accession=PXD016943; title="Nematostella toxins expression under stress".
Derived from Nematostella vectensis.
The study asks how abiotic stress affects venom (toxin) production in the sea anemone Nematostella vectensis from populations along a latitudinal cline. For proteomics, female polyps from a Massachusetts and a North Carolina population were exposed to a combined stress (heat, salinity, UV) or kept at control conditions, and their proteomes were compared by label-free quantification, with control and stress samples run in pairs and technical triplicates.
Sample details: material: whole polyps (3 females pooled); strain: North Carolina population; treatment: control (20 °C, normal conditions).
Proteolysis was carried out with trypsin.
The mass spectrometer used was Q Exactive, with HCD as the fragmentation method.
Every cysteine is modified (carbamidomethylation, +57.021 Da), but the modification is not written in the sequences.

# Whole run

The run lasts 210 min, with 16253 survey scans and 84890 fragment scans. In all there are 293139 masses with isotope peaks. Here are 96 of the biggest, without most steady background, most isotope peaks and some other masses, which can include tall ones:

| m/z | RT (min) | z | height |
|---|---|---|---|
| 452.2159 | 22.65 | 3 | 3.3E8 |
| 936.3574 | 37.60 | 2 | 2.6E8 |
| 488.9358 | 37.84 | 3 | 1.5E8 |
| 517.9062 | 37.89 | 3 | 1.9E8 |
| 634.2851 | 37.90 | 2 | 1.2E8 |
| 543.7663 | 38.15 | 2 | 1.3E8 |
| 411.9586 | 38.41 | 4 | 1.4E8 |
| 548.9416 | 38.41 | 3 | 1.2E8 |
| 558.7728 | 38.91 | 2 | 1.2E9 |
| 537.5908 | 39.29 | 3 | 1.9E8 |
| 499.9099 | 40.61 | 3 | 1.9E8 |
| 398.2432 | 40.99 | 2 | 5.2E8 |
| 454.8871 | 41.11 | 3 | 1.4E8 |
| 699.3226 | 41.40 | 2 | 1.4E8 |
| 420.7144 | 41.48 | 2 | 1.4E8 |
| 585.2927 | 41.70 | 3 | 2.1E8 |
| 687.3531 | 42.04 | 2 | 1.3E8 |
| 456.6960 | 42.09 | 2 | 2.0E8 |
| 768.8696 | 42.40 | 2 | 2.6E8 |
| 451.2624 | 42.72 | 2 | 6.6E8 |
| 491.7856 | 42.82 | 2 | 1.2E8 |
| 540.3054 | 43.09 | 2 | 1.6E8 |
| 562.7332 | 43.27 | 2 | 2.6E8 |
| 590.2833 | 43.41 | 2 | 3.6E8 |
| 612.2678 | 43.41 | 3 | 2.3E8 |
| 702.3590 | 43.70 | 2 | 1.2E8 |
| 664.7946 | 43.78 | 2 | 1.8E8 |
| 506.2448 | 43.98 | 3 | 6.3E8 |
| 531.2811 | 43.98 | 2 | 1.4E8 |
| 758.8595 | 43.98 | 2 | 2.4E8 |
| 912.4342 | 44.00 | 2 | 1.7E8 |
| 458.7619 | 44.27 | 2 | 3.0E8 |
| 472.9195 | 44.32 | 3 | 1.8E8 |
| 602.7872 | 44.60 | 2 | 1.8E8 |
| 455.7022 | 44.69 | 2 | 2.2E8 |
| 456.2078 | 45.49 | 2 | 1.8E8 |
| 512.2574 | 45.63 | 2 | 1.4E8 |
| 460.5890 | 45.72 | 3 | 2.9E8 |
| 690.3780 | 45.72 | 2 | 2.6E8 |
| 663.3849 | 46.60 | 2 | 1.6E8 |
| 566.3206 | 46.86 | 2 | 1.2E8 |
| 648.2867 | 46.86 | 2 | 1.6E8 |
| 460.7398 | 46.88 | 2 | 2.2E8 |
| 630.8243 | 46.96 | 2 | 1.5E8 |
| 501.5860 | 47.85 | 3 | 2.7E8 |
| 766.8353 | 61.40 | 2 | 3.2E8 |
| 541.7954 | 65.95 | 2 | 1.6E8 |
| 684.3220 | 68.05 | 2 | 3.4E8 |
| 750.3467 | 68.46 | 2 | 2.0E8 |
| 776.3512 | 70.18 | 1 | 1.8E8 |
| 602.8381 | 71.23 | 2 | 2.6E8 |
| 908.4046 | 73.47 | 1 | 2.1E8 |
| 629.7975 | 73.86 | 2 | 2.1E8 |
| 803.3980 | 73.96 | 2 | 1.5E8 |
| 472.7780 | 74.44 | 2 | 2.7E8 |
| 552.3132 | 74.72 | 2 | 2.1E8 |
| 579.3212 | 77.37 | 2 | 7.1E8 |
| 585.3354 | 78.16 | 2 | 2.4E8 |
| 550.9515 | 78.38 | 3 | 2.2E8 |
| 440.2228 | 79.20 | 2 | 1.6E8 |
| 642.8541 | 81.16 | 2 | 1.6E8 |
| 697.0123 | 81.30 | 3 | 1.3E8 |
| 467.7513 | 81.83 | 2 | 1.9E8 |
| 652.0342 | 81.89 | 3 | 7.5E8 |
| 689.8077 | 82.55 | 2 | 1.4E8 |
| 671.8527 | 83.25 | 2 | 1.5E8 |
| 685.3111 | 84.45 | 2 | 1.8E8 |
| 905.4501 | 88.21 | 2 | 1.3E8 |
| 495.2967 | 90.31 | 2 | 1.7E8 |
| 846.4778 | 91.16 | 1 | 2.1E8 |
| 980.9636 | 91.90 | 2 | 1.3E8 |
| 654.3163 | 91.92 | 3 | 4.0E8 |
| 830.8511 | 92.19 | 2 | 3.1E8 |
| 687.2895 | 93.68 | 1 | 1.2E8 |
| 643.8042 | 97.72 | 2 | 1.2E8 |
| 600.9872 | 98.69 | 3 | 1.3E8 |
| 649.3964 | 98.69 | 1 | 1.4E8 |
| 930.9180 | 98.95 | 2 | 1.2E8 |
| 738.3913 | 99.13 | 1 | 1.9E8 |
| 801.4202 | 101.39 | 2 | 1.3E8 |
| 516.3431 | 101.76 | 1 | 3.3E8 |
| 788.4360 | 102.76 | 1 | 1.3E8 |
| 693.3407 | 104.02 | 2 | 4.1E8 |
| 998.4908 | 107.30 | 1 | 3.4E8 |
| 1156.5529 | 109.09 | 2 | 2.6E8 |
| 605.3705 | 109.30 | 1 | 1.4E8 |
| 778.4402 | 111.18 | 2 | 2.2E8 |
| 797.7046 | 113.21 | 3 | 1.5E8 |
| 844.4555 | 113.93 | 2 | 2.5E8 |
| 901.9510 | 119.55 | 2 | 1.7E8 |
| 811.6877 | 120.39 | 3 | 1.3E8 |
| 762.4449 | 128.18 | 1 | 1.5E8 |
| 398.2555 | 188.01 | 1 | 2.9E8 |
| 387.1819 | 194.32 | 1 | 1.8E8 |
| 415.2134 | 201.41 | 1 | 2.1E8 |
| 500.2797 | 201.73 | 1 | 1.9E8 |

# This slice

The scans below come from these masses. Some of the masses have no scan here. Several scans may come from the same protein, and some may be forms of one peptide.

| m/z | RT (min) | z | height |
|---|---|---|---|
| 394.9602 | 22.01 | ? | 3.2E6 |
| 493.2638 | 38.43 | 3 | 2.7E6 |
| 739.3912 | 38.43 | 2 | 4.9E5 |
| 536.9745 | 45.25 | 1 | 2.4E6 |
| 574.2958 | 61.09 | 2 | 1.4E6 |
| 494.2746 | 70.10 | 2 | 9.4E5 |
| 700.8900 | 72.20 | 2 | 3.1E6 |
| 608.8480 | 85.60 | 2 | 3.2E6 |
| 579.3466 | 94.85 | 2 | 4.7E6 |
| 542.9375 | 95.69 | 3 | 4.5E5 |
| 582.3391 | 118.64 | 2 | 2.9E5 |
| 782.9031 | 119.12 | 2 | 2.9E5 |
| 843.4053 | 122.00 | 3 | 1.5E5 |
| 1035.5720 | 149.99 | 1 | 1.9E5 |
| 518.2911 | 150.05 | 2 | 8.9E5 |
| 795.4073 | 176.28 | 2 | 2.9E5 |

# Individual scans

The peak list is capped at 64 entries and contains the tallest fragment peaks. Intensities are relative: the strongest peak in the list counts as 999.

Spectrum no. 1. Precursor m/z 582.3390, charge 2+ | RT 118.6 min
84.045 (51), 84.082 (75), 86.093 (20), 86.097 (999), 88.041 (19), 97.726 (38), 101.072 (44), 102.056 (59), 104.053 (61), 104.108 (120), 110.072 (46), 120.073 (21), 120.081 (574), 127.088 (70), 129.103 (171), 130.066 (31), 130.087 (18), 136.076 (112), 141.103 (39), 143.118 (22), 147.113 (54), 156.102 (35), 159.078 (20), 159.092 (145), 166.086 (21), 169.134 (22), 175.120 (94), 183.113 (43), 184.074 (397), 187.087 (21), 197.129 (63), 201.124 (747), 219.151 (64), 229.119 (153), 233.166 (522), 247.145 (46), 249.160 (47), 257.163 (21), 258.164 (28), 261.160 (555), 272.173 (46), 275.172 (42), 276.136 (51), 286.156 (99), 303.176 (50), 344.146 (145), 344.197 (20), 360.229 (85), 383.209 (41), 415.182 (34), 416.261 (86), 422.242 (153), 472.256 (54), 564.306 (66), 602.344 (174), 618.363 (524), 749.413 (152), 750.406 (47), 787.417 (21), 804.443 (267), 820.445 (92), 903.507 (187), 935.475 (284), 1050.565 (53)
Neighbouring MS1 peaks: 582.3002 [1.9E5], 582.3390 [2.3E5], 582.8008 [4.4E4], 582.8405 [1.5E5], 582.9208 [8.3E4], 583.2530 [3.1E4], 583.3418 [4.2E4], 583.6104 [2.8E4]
What it could be: {"IFVWPVFQK": "99%"}
Source protein: Band 7 domain-containing protein (NEMVEDRAFT_v1g160746, A7RMZ4)
Labelled peaks:
- 147.113: y(1)
- 275.172: y(2)
- 422.242: y(3)
- 618.363: y(5)
- 804.443: y(6)
- 903.507: y(7)
- 261.160: b(2)
- 360.229: b(3)
- 129.103: y(1)-H2O
- 130.087: y(1)-NH3
- 257.163: y(2)-H2O
- 787.417: y(6)-NH3
- 233.166: a(2)
- 169.134: int. PV-CO
- 197.129: int. PV
- 219.151: int. FV-CO
- 247.145: int. FV
- 276.136: int. FQ
- 286.156: int. VW
- 344.197: int. PVF
- 383.209: int. VWP
- 472.256: int. PVFQ
- 84.045: immonium Q-NH3
- 84.082: immonium K-NH3
- 86.097: immonium L/I
- 101.072: immonium Q
- 120.081: immonium F
- 159.092: immonium W

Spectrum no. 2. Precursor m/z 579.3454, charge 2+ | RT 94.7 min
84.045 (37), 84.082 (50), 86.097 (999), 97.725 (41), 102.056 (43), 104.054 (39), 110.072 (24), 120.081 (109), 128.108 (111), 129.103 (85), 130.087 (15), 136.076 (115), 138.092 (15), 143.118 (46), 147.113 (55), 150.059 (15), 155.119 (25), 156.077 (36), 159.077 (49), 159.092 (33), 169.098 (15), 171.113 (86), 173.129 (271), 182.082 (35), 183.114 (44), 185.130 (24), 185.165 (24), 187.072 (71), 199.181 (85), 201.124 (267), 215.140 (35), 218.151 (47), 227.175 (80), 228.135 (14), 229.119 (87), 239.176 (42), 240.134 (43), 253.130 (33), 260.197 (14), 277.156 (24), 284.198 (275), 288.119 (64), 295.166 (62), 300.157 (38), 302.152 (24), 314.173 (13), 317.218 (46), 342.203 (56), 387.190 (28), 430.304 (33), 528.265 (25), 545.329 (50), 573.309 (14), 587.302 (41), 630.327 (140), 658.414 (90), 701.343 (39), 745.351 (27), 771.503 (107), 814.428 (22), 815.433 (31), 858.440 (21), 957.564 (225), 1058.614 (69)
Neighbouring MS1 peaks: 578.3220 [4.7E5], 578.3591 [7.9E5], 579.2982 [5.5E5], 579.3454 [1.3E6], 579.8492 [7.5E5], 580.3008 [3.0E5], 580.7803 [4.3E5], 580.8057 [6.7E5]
What it could be: {"VTGEILDIVAK": "99%"}
Source protein: Band 7 domain-containing protein (NEMVEDRAFT_v1g160746, A7RMZ4)
Labelled peaks:
- 147.113: y(1)
- 218.151: y(2)
- 317.218: y(3)
- 430.304: y(4)
- 545.329: y(5)
- 658.414: y(6)
- 771.503: y(7)
- 957.564: y(9)
- 1058.614: y(10)
- 201.124: b(2)
- 387.190: b(4)
- 129.103: y(1)-H2O
- 130.087: y(1)-NH3
- 183.114: b(2)-H2O
- 240.134: b(3)-H2O
- 173.129: a(2)
- 143.118: int. VA-CO
- 159.077: int. TG
- 171.113: int. VA
- 187.072: int. GE
- 199.181: int. IL-CO
- 227.175: int. IL
- 229.119: int. LD
- 284.198: int. IVA
- 288.119: int. TGE
- 300.157: int. GEI
- 342.203: int. ILD
- 84.045: immonium E-H2O
- 84.082: immonium K-NH3
- 86.097: immonium L/I
- 102.056: immonium E

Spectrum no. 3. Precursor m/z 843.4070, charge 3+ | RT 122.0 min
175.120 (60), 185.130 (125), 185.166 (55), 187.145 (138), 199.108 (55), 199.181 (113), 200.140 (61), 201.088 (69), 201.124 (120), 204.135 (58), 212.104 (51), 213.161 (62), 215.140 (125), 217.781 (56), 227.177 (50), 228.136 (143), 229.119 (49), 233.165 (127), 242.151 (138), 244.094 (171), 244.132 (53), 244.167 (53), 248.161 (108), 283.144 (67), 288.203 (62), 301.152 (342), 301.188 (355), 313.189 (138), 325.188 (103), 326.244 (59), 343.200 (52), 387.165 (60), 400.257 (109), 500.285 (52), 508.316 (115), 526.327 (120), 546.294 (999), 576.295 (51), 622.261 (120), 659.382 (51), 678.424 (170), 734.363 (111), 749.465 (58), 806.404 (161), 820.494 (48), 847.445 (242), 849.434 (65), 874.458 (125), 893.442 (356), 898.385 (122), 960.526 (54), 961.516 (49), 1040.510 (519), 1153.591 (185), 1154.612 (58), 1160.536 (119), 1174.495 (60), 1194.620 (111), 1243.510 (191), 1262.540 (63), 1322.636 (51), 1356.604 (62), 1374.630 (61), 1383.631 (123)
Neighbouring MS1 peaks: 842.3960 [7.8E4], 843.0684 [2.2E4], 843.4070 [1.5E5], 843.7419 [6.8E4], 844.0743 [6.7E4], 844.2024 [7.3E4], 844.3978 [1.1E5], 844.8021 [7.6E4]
What it could be: {"AISNHEDMFESLLFSDQYVGPK with an M+1 precursor": "90%"}
Source protein: PAT complex subunit CCDC47 (NEMVEDRAFT_v1g203929, A7RYA4)
Labelled peaks:
- 244.167: y(2)
- 301.188: y(3)
- 400.257: y(4)
- 806.404: y(7)
- 893.442: y(8)
- 1040.510: y(9)
- 1153.591: y(10)
- 185.130: b(2)
- 898.385: b(8)
- 1174.495: b(10)
- 546.294: y(5)-NH3
- 1243.510: b(11)-H2O
- 622.261: b(11)-H2O^2+
- 1356.604: b(12)-H2O
- 199.181: int. LL-CO
- 201.124: int. IS
- 227.177: int. LL
- 244.094: int. DQ

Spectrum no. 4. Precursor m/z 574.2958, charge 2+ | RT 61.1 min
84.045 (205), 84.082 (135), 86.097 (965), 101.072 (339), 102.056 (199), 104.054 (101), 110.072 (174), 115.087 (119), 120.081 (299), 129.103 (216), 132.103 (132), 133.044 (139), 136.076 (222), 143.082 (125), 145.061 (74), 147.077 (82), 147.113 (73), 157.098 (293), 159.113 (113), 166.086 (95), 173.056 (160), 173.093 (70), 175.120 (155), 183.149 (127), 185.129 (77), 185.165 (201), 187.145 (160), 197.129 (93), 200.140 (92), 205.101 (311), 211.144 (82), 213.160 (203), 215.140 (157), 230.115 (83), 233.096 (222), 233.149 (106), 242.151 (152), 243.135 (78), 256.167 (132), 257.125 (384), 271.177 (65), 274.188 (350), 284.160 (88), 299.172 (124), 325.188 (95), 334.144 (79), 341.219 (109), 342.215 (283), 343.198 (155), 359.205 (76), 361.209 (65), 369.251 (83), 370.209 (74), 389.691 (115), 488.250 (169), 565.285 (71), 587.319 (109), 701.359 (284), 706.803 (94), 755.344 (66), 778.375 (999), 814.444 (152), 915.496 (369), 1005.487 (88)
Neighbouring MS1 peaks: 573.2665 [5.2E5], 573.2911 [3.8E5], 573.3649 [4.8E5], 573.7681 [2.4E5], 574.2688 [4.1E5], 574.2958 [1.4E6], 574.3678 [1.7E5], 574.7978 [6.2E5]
What it could be: {"TMTLNVESPR": "99%"}
Source protein: Band 7 domain-containing protein (NEMVEDRAFT_v1g160746, A7RMZ4)
Labelled peaks:
- 175.120: y(1)
- 359.205: y(3)
- 488.250: y(4)
- 587.319: y(5)
- 701.359: y(6)
- 814.444: y(7)
- 915.496: y(8)
- 233.096: b(2)
- 334.144: b(3)
- 205.101: a(2)
- 565.285: precursor-H2O^2+
- 84.045: immonium E-H2O
- 86.097: immonium L/I
- 102.056: immonium E
- 104.054: immonium M

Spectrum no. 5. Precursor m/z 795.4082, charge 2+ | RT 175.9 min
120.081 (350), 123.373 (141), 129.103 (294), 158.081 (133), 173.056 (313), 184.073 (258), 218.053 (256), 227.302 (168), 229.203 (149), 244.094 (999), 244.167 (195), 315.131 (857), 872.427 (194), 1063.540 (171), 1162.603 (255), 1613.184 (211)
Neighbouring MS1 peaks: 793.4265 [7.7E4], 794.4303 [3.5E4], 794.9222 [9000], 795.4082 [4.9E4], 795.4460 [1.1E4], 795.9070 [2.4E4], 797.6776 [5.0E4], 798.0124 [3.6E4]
What it could be: {"(carb)-EAAIVDMVLETMPK": "40%", "something unlisted": "60%"}
Source protein: Band 7 domain-containing protein (NEMVEDRAFT_v1g160746, A7RMZ4), if the peptide is right
Labelled peaks:
- 244.167: y(2)
- 173.056: b(1)
- 244.094: b(2)
- 315.131: b(3)
- 872.427: b(8)
- 129.103: y(1)-H2O

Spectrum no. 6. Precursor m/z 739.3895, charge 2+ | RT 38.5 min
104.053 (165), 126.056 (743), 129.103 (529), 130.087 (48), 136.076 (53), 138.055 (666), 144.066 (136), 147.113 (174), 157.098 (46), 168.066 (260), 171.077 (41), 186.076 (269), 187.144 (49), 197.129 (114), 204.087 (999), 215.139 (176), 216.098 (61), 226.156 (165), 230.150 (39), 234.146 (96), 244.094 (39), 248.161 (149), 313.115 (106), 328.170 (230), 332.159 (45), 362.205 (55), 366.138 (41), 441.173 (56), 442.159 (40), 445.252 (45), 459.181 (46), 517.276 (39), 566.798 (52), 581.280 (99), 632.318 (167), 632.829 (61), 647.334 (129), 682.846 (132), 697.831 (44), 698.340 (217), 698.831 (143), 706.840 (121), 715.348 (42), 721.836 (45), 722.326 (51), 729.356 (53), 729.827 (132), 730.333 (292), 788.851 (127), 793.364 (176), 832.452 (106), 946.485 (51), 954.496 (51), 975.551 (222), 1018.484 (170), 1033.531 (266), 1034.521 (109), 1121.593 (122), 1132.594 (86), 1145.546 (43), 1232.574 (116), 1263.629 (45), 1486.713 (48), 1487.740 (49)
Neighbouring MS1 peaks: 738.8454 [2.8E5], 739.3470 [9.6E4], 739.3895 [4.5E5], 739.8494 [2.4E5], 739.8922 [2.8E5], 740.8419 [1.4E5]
What it could be: {"ITMVSNGKGEVGASK": "99%"}
Source protein: Band 7 domain-containing protein (NEMVEDRAFT_v1g160746, A7RMZ4)
Labelled peaks:
- 147.113: y(1)
- 234.146: y(2)
- 362.205: y(4)
- 647.334: y(7)
- 832.452: y(9)
- 946.485: y(10)
- 1033.531: y(11)
- 517.276: y(11)^2+
- 1132.594: y(12)
- 566.798: y(12)^2+
- 1263.629: y(13)
- 632.318: y(13)^2+
- 682.846: y(14)^2+
- 215.139: b(2)
- 445.252: b(4)
- 129.103: y(1)-H2O
- 130.087: y(1)-NH3
- 197.129: b(2)-H2O
- 328.170: b(3)-H2O
- 187.144: a(2)
- 216.098: int. GAS
- 104.053: immonium M

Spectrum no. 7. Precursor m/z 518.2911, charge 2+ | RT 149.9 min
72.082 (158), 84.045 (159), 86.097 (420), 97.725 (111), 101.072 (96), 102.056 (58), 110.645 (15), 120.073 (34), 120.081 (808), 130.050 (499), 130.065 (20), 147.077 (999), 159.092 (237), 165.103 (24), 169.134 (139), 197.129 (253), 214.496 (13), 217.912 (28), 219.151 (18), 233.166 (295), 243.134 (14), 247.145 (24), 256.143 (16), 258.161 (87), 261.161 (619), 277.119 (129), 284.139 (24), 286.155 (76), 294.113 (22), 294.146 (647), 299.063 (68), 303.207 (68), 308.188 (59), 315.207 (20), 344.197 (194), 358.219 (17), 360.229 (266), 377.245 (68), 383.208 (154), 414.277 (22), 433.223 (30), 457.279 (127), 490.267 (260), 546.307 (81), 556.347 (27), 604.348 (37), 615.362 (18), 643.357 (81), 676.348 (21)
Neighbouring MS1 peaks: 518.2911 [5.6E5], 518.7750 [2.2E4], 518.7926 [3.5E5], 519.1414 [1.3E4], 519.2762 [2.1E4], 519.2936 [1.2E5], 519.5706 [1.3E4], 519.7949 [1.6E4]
Relative to scan 1, the neutral mass is about 128.10 Da lighter. The peaks in common include that scan's b(2) and b(3). Shifted by that mass: scan 1's y(2) to 147.077 (y(1) here), y(3) to 294.146 (y(2) here), y(5) to 490.267 (y(4) here), y(6) to 676.348 (y(5) here).
What it could be: {"IFVWPVFQ": "99%"}
Source protein: Band 7 domain-containing protein (NEMVEDRAFT_v1g160746, A7RMZ4)
Labelled peaks:
- 147.077: y(1)
- 294.146: y(2)
- 490.267: y(4)
- 676.348: y(5)
- 261.161: b(2)
- 360.229: b(3)
- 546.307: b(4)
- 643.357: b(5)
- 130.050: y(1)-NH3
- 277.119: y(2)-NH3
- 233.166: a(2)
- 169.134: int. PV-CO
- 197.129: int. PV
- 219.151: int. FV-CO
- 247.145: int. FV
- 256.143: int. WP-CO
- 258.161: int. VW-CO
- 284.139: int. WP
- 286.155: int. VW
- 344.197: int. PVF
- 383.208: int. VWP
- 433.223: int. FVW
- 72.082: immonium V
- 84.045: immonium Q-NH3
- 86.097: immonium L/I
- 101.072: immonium Q
- 120.081: immonium F
- 159.092: immonium W

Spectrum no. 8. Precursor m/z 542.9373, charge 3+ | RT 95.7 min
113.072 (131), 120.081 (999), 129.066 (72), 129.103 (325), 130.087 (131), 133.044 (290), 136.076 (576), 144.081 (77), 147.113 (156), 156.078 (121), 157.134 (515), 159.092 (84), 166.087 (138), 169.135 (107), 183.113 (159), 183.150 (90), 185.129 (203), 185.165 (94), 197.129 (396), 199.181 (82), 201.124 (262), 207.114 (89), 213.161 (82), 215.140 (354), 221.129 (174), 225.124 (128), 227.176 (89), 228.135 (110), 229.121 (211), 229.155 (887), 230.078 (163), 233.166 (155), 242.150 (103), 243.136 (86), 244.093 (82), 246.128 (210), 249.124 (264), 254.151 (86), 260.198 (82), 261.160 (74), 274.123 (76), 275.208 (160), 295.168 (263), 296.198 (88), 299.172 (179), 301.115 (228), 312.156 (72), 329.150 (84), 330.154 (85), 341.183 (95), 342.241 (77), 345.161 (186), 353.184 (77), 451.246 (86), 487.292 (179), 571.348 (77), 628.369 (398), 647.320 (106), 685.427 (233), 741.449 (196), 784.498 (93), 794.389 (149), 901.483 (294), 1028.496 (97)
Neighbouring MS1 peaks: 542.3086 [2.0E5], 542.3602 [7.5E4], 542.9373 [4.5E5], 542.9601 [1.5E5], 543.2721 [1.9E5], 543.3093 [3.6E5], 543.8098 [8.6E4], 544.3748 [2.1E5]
What it could be: {"ELQDLSFFCPDKK": "99%"}
Source protein: PAT complex subunit CCDC47 (NEMVEDRAFT_v1g203929, A7RYA4)
Labelled peaks:
- 147.113: y(1)
- 275.208: y(2)
- 487.292: y(4)
- 647.320: y(5)
- 794.389: y(6)
- 1028.496: y(8)
- 243.136: b(2)
- 129.103: y(1)-H2O
- 130.087: y(1)-NH3
- 225.124: b(2)-H2O
- 353.184: b(3)-H2O
- 215.140: a(2)
- 341.183: int. PDK
- 120.081: immonium F
- 133.044: immonium C(cam)

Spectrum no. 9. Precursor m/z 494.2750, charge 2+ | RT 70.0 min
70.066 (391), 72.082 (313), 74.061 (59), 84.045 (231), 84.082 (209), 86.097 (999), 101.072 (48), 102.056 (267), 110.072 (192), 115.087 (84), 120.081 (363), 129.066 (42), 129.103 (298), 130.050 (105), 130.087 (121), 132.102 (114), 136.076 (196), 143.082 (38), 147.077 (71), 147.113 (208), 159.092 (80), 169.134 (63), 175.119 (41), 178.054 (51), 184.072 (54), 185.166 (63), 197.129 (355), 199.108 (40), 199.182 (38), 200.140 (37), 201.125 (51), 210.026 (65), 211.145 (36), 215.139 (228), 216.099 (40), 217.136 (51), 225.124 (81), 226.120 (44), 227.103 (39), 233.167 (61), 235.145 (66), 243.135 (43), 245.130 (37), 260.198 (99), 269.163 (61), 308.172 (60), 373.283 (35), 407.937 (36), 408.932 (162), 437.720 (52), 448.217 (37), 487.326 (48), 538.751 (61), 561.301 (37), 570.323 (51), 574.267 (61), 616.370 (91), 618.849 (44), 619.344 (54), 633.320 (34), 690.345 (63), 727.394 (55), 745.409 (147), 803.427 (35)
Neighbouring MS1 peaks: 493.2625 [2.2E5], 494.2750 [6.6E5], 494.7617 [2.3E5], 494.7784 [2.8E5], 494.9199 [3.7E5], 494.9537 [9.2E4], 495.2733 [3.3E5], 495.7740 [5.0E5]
What it could be: {"ELEENLLK": "99%"}
Source protein: PAT complex subunit CCDC47 (NEMVEDRAFT_v1g203929, A7RYA4)
Labelled peaks:
- 147.113: y(1)
- 260.198: y(2)
- 373.283: y(3)
- 487.326: y(4)
- 616.370: y(5)
- 745.409: y(6)
- 243.135: b(2)
- 129.103: y(1)-H2O
- 130.087: y(1)-NH3
- 225.124: b(2)-H2O
- 102.056: a(1)
- 215.139: a(2)
- 84.045: immonium E-H2O
- 84.082: immonium K-NH3
- 86.097: immonium L/I

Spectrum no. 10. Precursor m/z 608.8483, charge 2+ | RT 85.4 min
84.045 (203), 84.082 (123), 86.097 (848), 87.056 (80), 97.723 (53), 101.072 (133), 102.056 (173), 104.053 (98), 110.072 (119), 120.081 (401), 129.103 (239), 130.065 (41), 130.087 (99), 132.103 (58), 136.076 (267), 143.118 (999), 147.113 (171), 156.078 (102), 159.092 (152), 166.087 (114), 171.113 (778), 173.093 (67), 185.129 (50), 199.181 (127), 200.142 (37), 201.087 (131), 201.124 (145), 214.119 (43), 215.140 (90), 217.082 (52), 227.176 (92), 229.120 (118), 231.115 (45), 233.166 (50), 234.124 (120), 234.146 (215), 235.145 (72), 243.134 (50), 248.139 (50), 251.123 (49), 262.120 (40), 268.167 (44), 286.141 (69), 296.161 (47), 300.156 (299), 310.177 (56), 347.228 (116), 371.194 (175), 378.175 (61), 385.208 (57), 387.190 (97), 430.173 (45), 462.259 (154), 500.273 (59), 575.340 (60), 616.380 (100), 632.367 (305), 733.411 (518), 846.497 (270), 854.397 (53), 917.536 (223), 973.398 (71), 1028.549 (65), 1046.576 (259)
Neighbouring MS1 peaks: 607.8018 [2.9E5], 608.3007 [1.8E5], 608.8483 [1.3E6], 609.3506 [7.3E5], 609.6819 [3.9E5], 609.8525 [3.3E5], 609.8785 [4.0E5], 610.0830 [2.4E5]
What it could be: {"AVEALTGIDISK": "99%"}
Source protein: Band 7 domain-containing protein (NEMVEDRAFT_v1g160746, A7RMZ4)
Labelled peaks:
- 147.113: y(1)
- 234.146: y(2)
- 347.228: y(3)
- 462.259: y(4)
- 575.340: y(5)
- 632.367: y(6)
- 733.411: y(7)
- 846.497: y(8)
- 917.536: y(9)
- 1046.576: y(10)
- 171.113: b(2)
- 300.156: b(3)
- 371.194: b(4)
- 129.103: y(1)-H2O
- 130.087: y(1)-NH3
- 143.118: a(2)
- 173.093: int. EA-CO
- 185.129: int. AL
- 201.087: int. EA
- 201.124: int. IS
- 215.140: int. LT
- 229.120: int. VE
- 286.141: int. GID
- 387.190: int. TGID
- 84.045: immonium E-H2O
- 84.082: immonium K-NH3
- 86.097: immonium L/I
- 102.056: immonium E

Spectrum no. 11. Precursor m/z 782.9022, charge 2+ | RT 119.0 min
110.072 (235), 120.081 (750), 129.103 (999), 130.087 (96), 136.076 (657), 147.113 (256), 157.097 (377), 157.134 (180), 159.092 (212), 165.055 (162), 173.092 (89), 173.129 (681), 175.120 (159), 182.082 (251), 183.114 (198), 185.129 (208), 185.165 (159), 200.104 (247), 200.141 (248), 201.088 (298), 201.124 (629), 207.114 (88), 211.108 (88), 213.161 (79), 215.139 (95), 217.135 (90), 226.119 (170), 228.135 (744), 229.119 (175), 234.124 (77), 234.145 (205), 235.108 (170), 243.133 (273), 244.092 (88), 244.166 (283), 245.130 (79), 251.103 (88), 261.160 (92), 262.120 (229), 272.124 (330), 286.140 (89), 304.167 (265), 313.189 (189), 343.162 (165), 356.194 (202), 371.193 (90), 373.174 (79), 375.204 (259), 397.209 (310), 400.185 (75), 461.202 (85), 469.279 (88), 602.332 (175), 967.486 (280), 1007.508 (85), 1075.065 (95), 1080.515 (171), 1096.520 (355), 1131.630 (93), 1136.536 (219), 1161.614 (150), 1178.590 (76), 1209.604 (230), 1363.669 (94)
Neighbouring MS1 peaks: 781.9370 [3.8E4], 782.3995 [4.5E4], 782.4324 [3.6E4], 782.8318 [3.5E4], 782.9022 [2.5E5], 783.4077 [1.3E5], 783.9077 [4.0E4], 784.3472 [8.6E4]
What it could be: no reliable match

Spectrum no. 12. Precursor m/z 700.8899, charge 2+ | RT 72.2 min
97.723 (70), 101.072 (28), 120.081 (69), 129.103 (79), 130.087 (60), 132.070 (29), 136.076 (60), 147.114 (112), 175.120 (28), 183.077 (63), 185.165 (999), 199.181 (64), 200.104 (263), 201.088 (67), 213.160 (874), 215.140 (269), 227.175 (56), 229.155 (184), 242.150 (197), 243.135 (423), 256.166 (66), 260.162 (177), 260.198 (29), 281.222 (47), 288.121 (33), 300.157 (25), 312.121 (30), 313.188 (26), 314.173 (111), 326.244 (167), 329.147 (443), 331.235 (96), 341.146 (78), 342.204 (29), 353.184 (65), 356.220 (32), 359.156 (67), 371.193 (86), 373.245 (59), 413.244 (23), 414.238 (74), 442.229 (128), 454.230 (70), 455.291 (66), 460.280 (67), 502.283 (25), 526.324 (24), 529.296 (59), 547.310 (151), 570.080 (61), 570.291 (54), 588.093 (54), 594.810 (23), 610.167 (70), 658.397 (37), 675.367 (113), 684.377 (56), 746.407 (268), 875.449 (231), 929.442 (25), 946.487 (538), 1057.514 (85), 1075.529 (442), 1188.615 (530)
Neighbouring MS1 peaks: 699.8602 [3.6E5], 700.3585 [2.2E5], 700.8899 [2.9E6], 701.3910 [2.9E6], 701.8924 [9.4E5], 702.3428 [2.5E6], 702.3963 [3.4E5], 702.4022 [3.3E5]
What it could be: {"VILEAEAQSEAIK": "99%"}
Source protein: Band 7 domain-containing protein (NEMVEDRAFT_v1g160746, A7RMZ4)
Labelled peaks:
- 147.114: y(1)
- 260.198: y(2)
- 331.235: y(3)
- 460.280: y(4)
- 547.310: y(5)
- 675.367: y(6)
- 746.407: y(7)
- 875.449: y(8)
- 946.487: y(9)
- 1075.529: y(10)
- 1188.615: y(11)
- 594.810: y(11)^2+
- 213.160: b(2)
- 326.244: b(3)
- 455.291: b(4)
- 526.324: b(5)
- 129.103: y(1)-H2O
- 130.087: y(1)-NH3
- 529.296: y(5)-H2O
- 1057.514: y(10)-H2O
- 185.165: a(2)
- 183.077: int. EA-H2O
- 199.181: int. IL-CO
- 200.104: int. AQ
- 201.088: int. EA
- 215.140: int. LE-CO
- 227.175: int. IL
- 243.135: int. LE
- 288.121: int. SEA
- 314.173: int. LEA
- 329.147: int. EAQ
- 356.220: int. ILE
- 101.072: immonium Q

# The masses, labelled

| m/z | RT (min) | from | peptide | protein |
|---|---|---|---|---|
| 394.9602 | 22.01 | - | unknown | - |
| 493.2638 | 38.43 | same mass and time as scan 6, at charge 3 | ITMVSNGKGEVGASK | Band 7 domain-containing protein (A7RMZ4) |
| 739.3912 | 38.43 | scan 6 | ITMVSNGKGEVGASK | Band 7 domain-containing protein (A7RMZ4) |
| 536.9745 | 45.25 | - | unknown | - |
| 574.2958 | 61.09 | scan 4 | TMTLNVESPR | Band 7 domain-containing protein (A7RMZ4) |
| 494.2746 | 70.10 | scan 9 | ELEENLLK | PAT complex subunit CCDC47 (A7RYA4) |
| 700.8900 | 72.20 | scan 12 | VILEAEAQSEAIK | Band 7 domain-containing protein (A7RMZ4) |
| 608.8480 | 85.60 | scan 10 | AVEALTGIDISK | Band 7 domain-containing protein (A7RMZ4) |
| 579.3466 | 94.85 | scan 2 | VTGEILDIVAK | Band 7 domain-containing protein (A7RMZ4) |
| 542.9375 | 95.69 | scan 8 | ELQDLSFFCPDKK | PAT complex subunit CCDC47 (A7RYA4) |
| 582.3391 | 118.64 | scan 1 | IFVWPVFQK | Band 7 domain-containing protein (A7RMZ4) |
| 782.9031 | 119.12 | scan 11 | unknown | - |
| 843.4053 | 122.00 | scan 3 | AISNHEDMFESLLFSDQYVGPK with an M+1 precursor | PAT complex subunit CCDC47 (A7RYA4) |
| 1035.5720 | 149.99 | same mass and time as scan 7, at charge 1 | IFVWPVFQ | Band 7 domain-containing protein (A7RMZ4) |
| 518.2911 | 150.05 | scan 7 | IFVWPVFQ | Band 7 domain-containing protein (A7RMZ4) |
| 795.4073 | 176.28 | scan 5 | (carb)-EAAIVDMVLETMPK (only a guess) | Band 7 domain-containing protein (A7RMZ4), if the peptide is right |

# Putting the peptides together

- Scans 1, 2, 4, 6, 7, 10 and 12: 7 peptides of Band 7 domain-containing protein (NEMVEDRAFT_v1g160746, A7RMZ4). These scans cover residues 31-39, 47-56, 307-319, 380-405 and 409-420 of its 428 residues. Scan 5 may belong here too.
- Scans 3, 8 and 9: 3 peptides of PAT complex subunit CCDC47 (NEMVEDRAFT_v1g203929, A7RYA4). These scans cover residues 202-214, 246-267 and 338-345 of its 406 residues.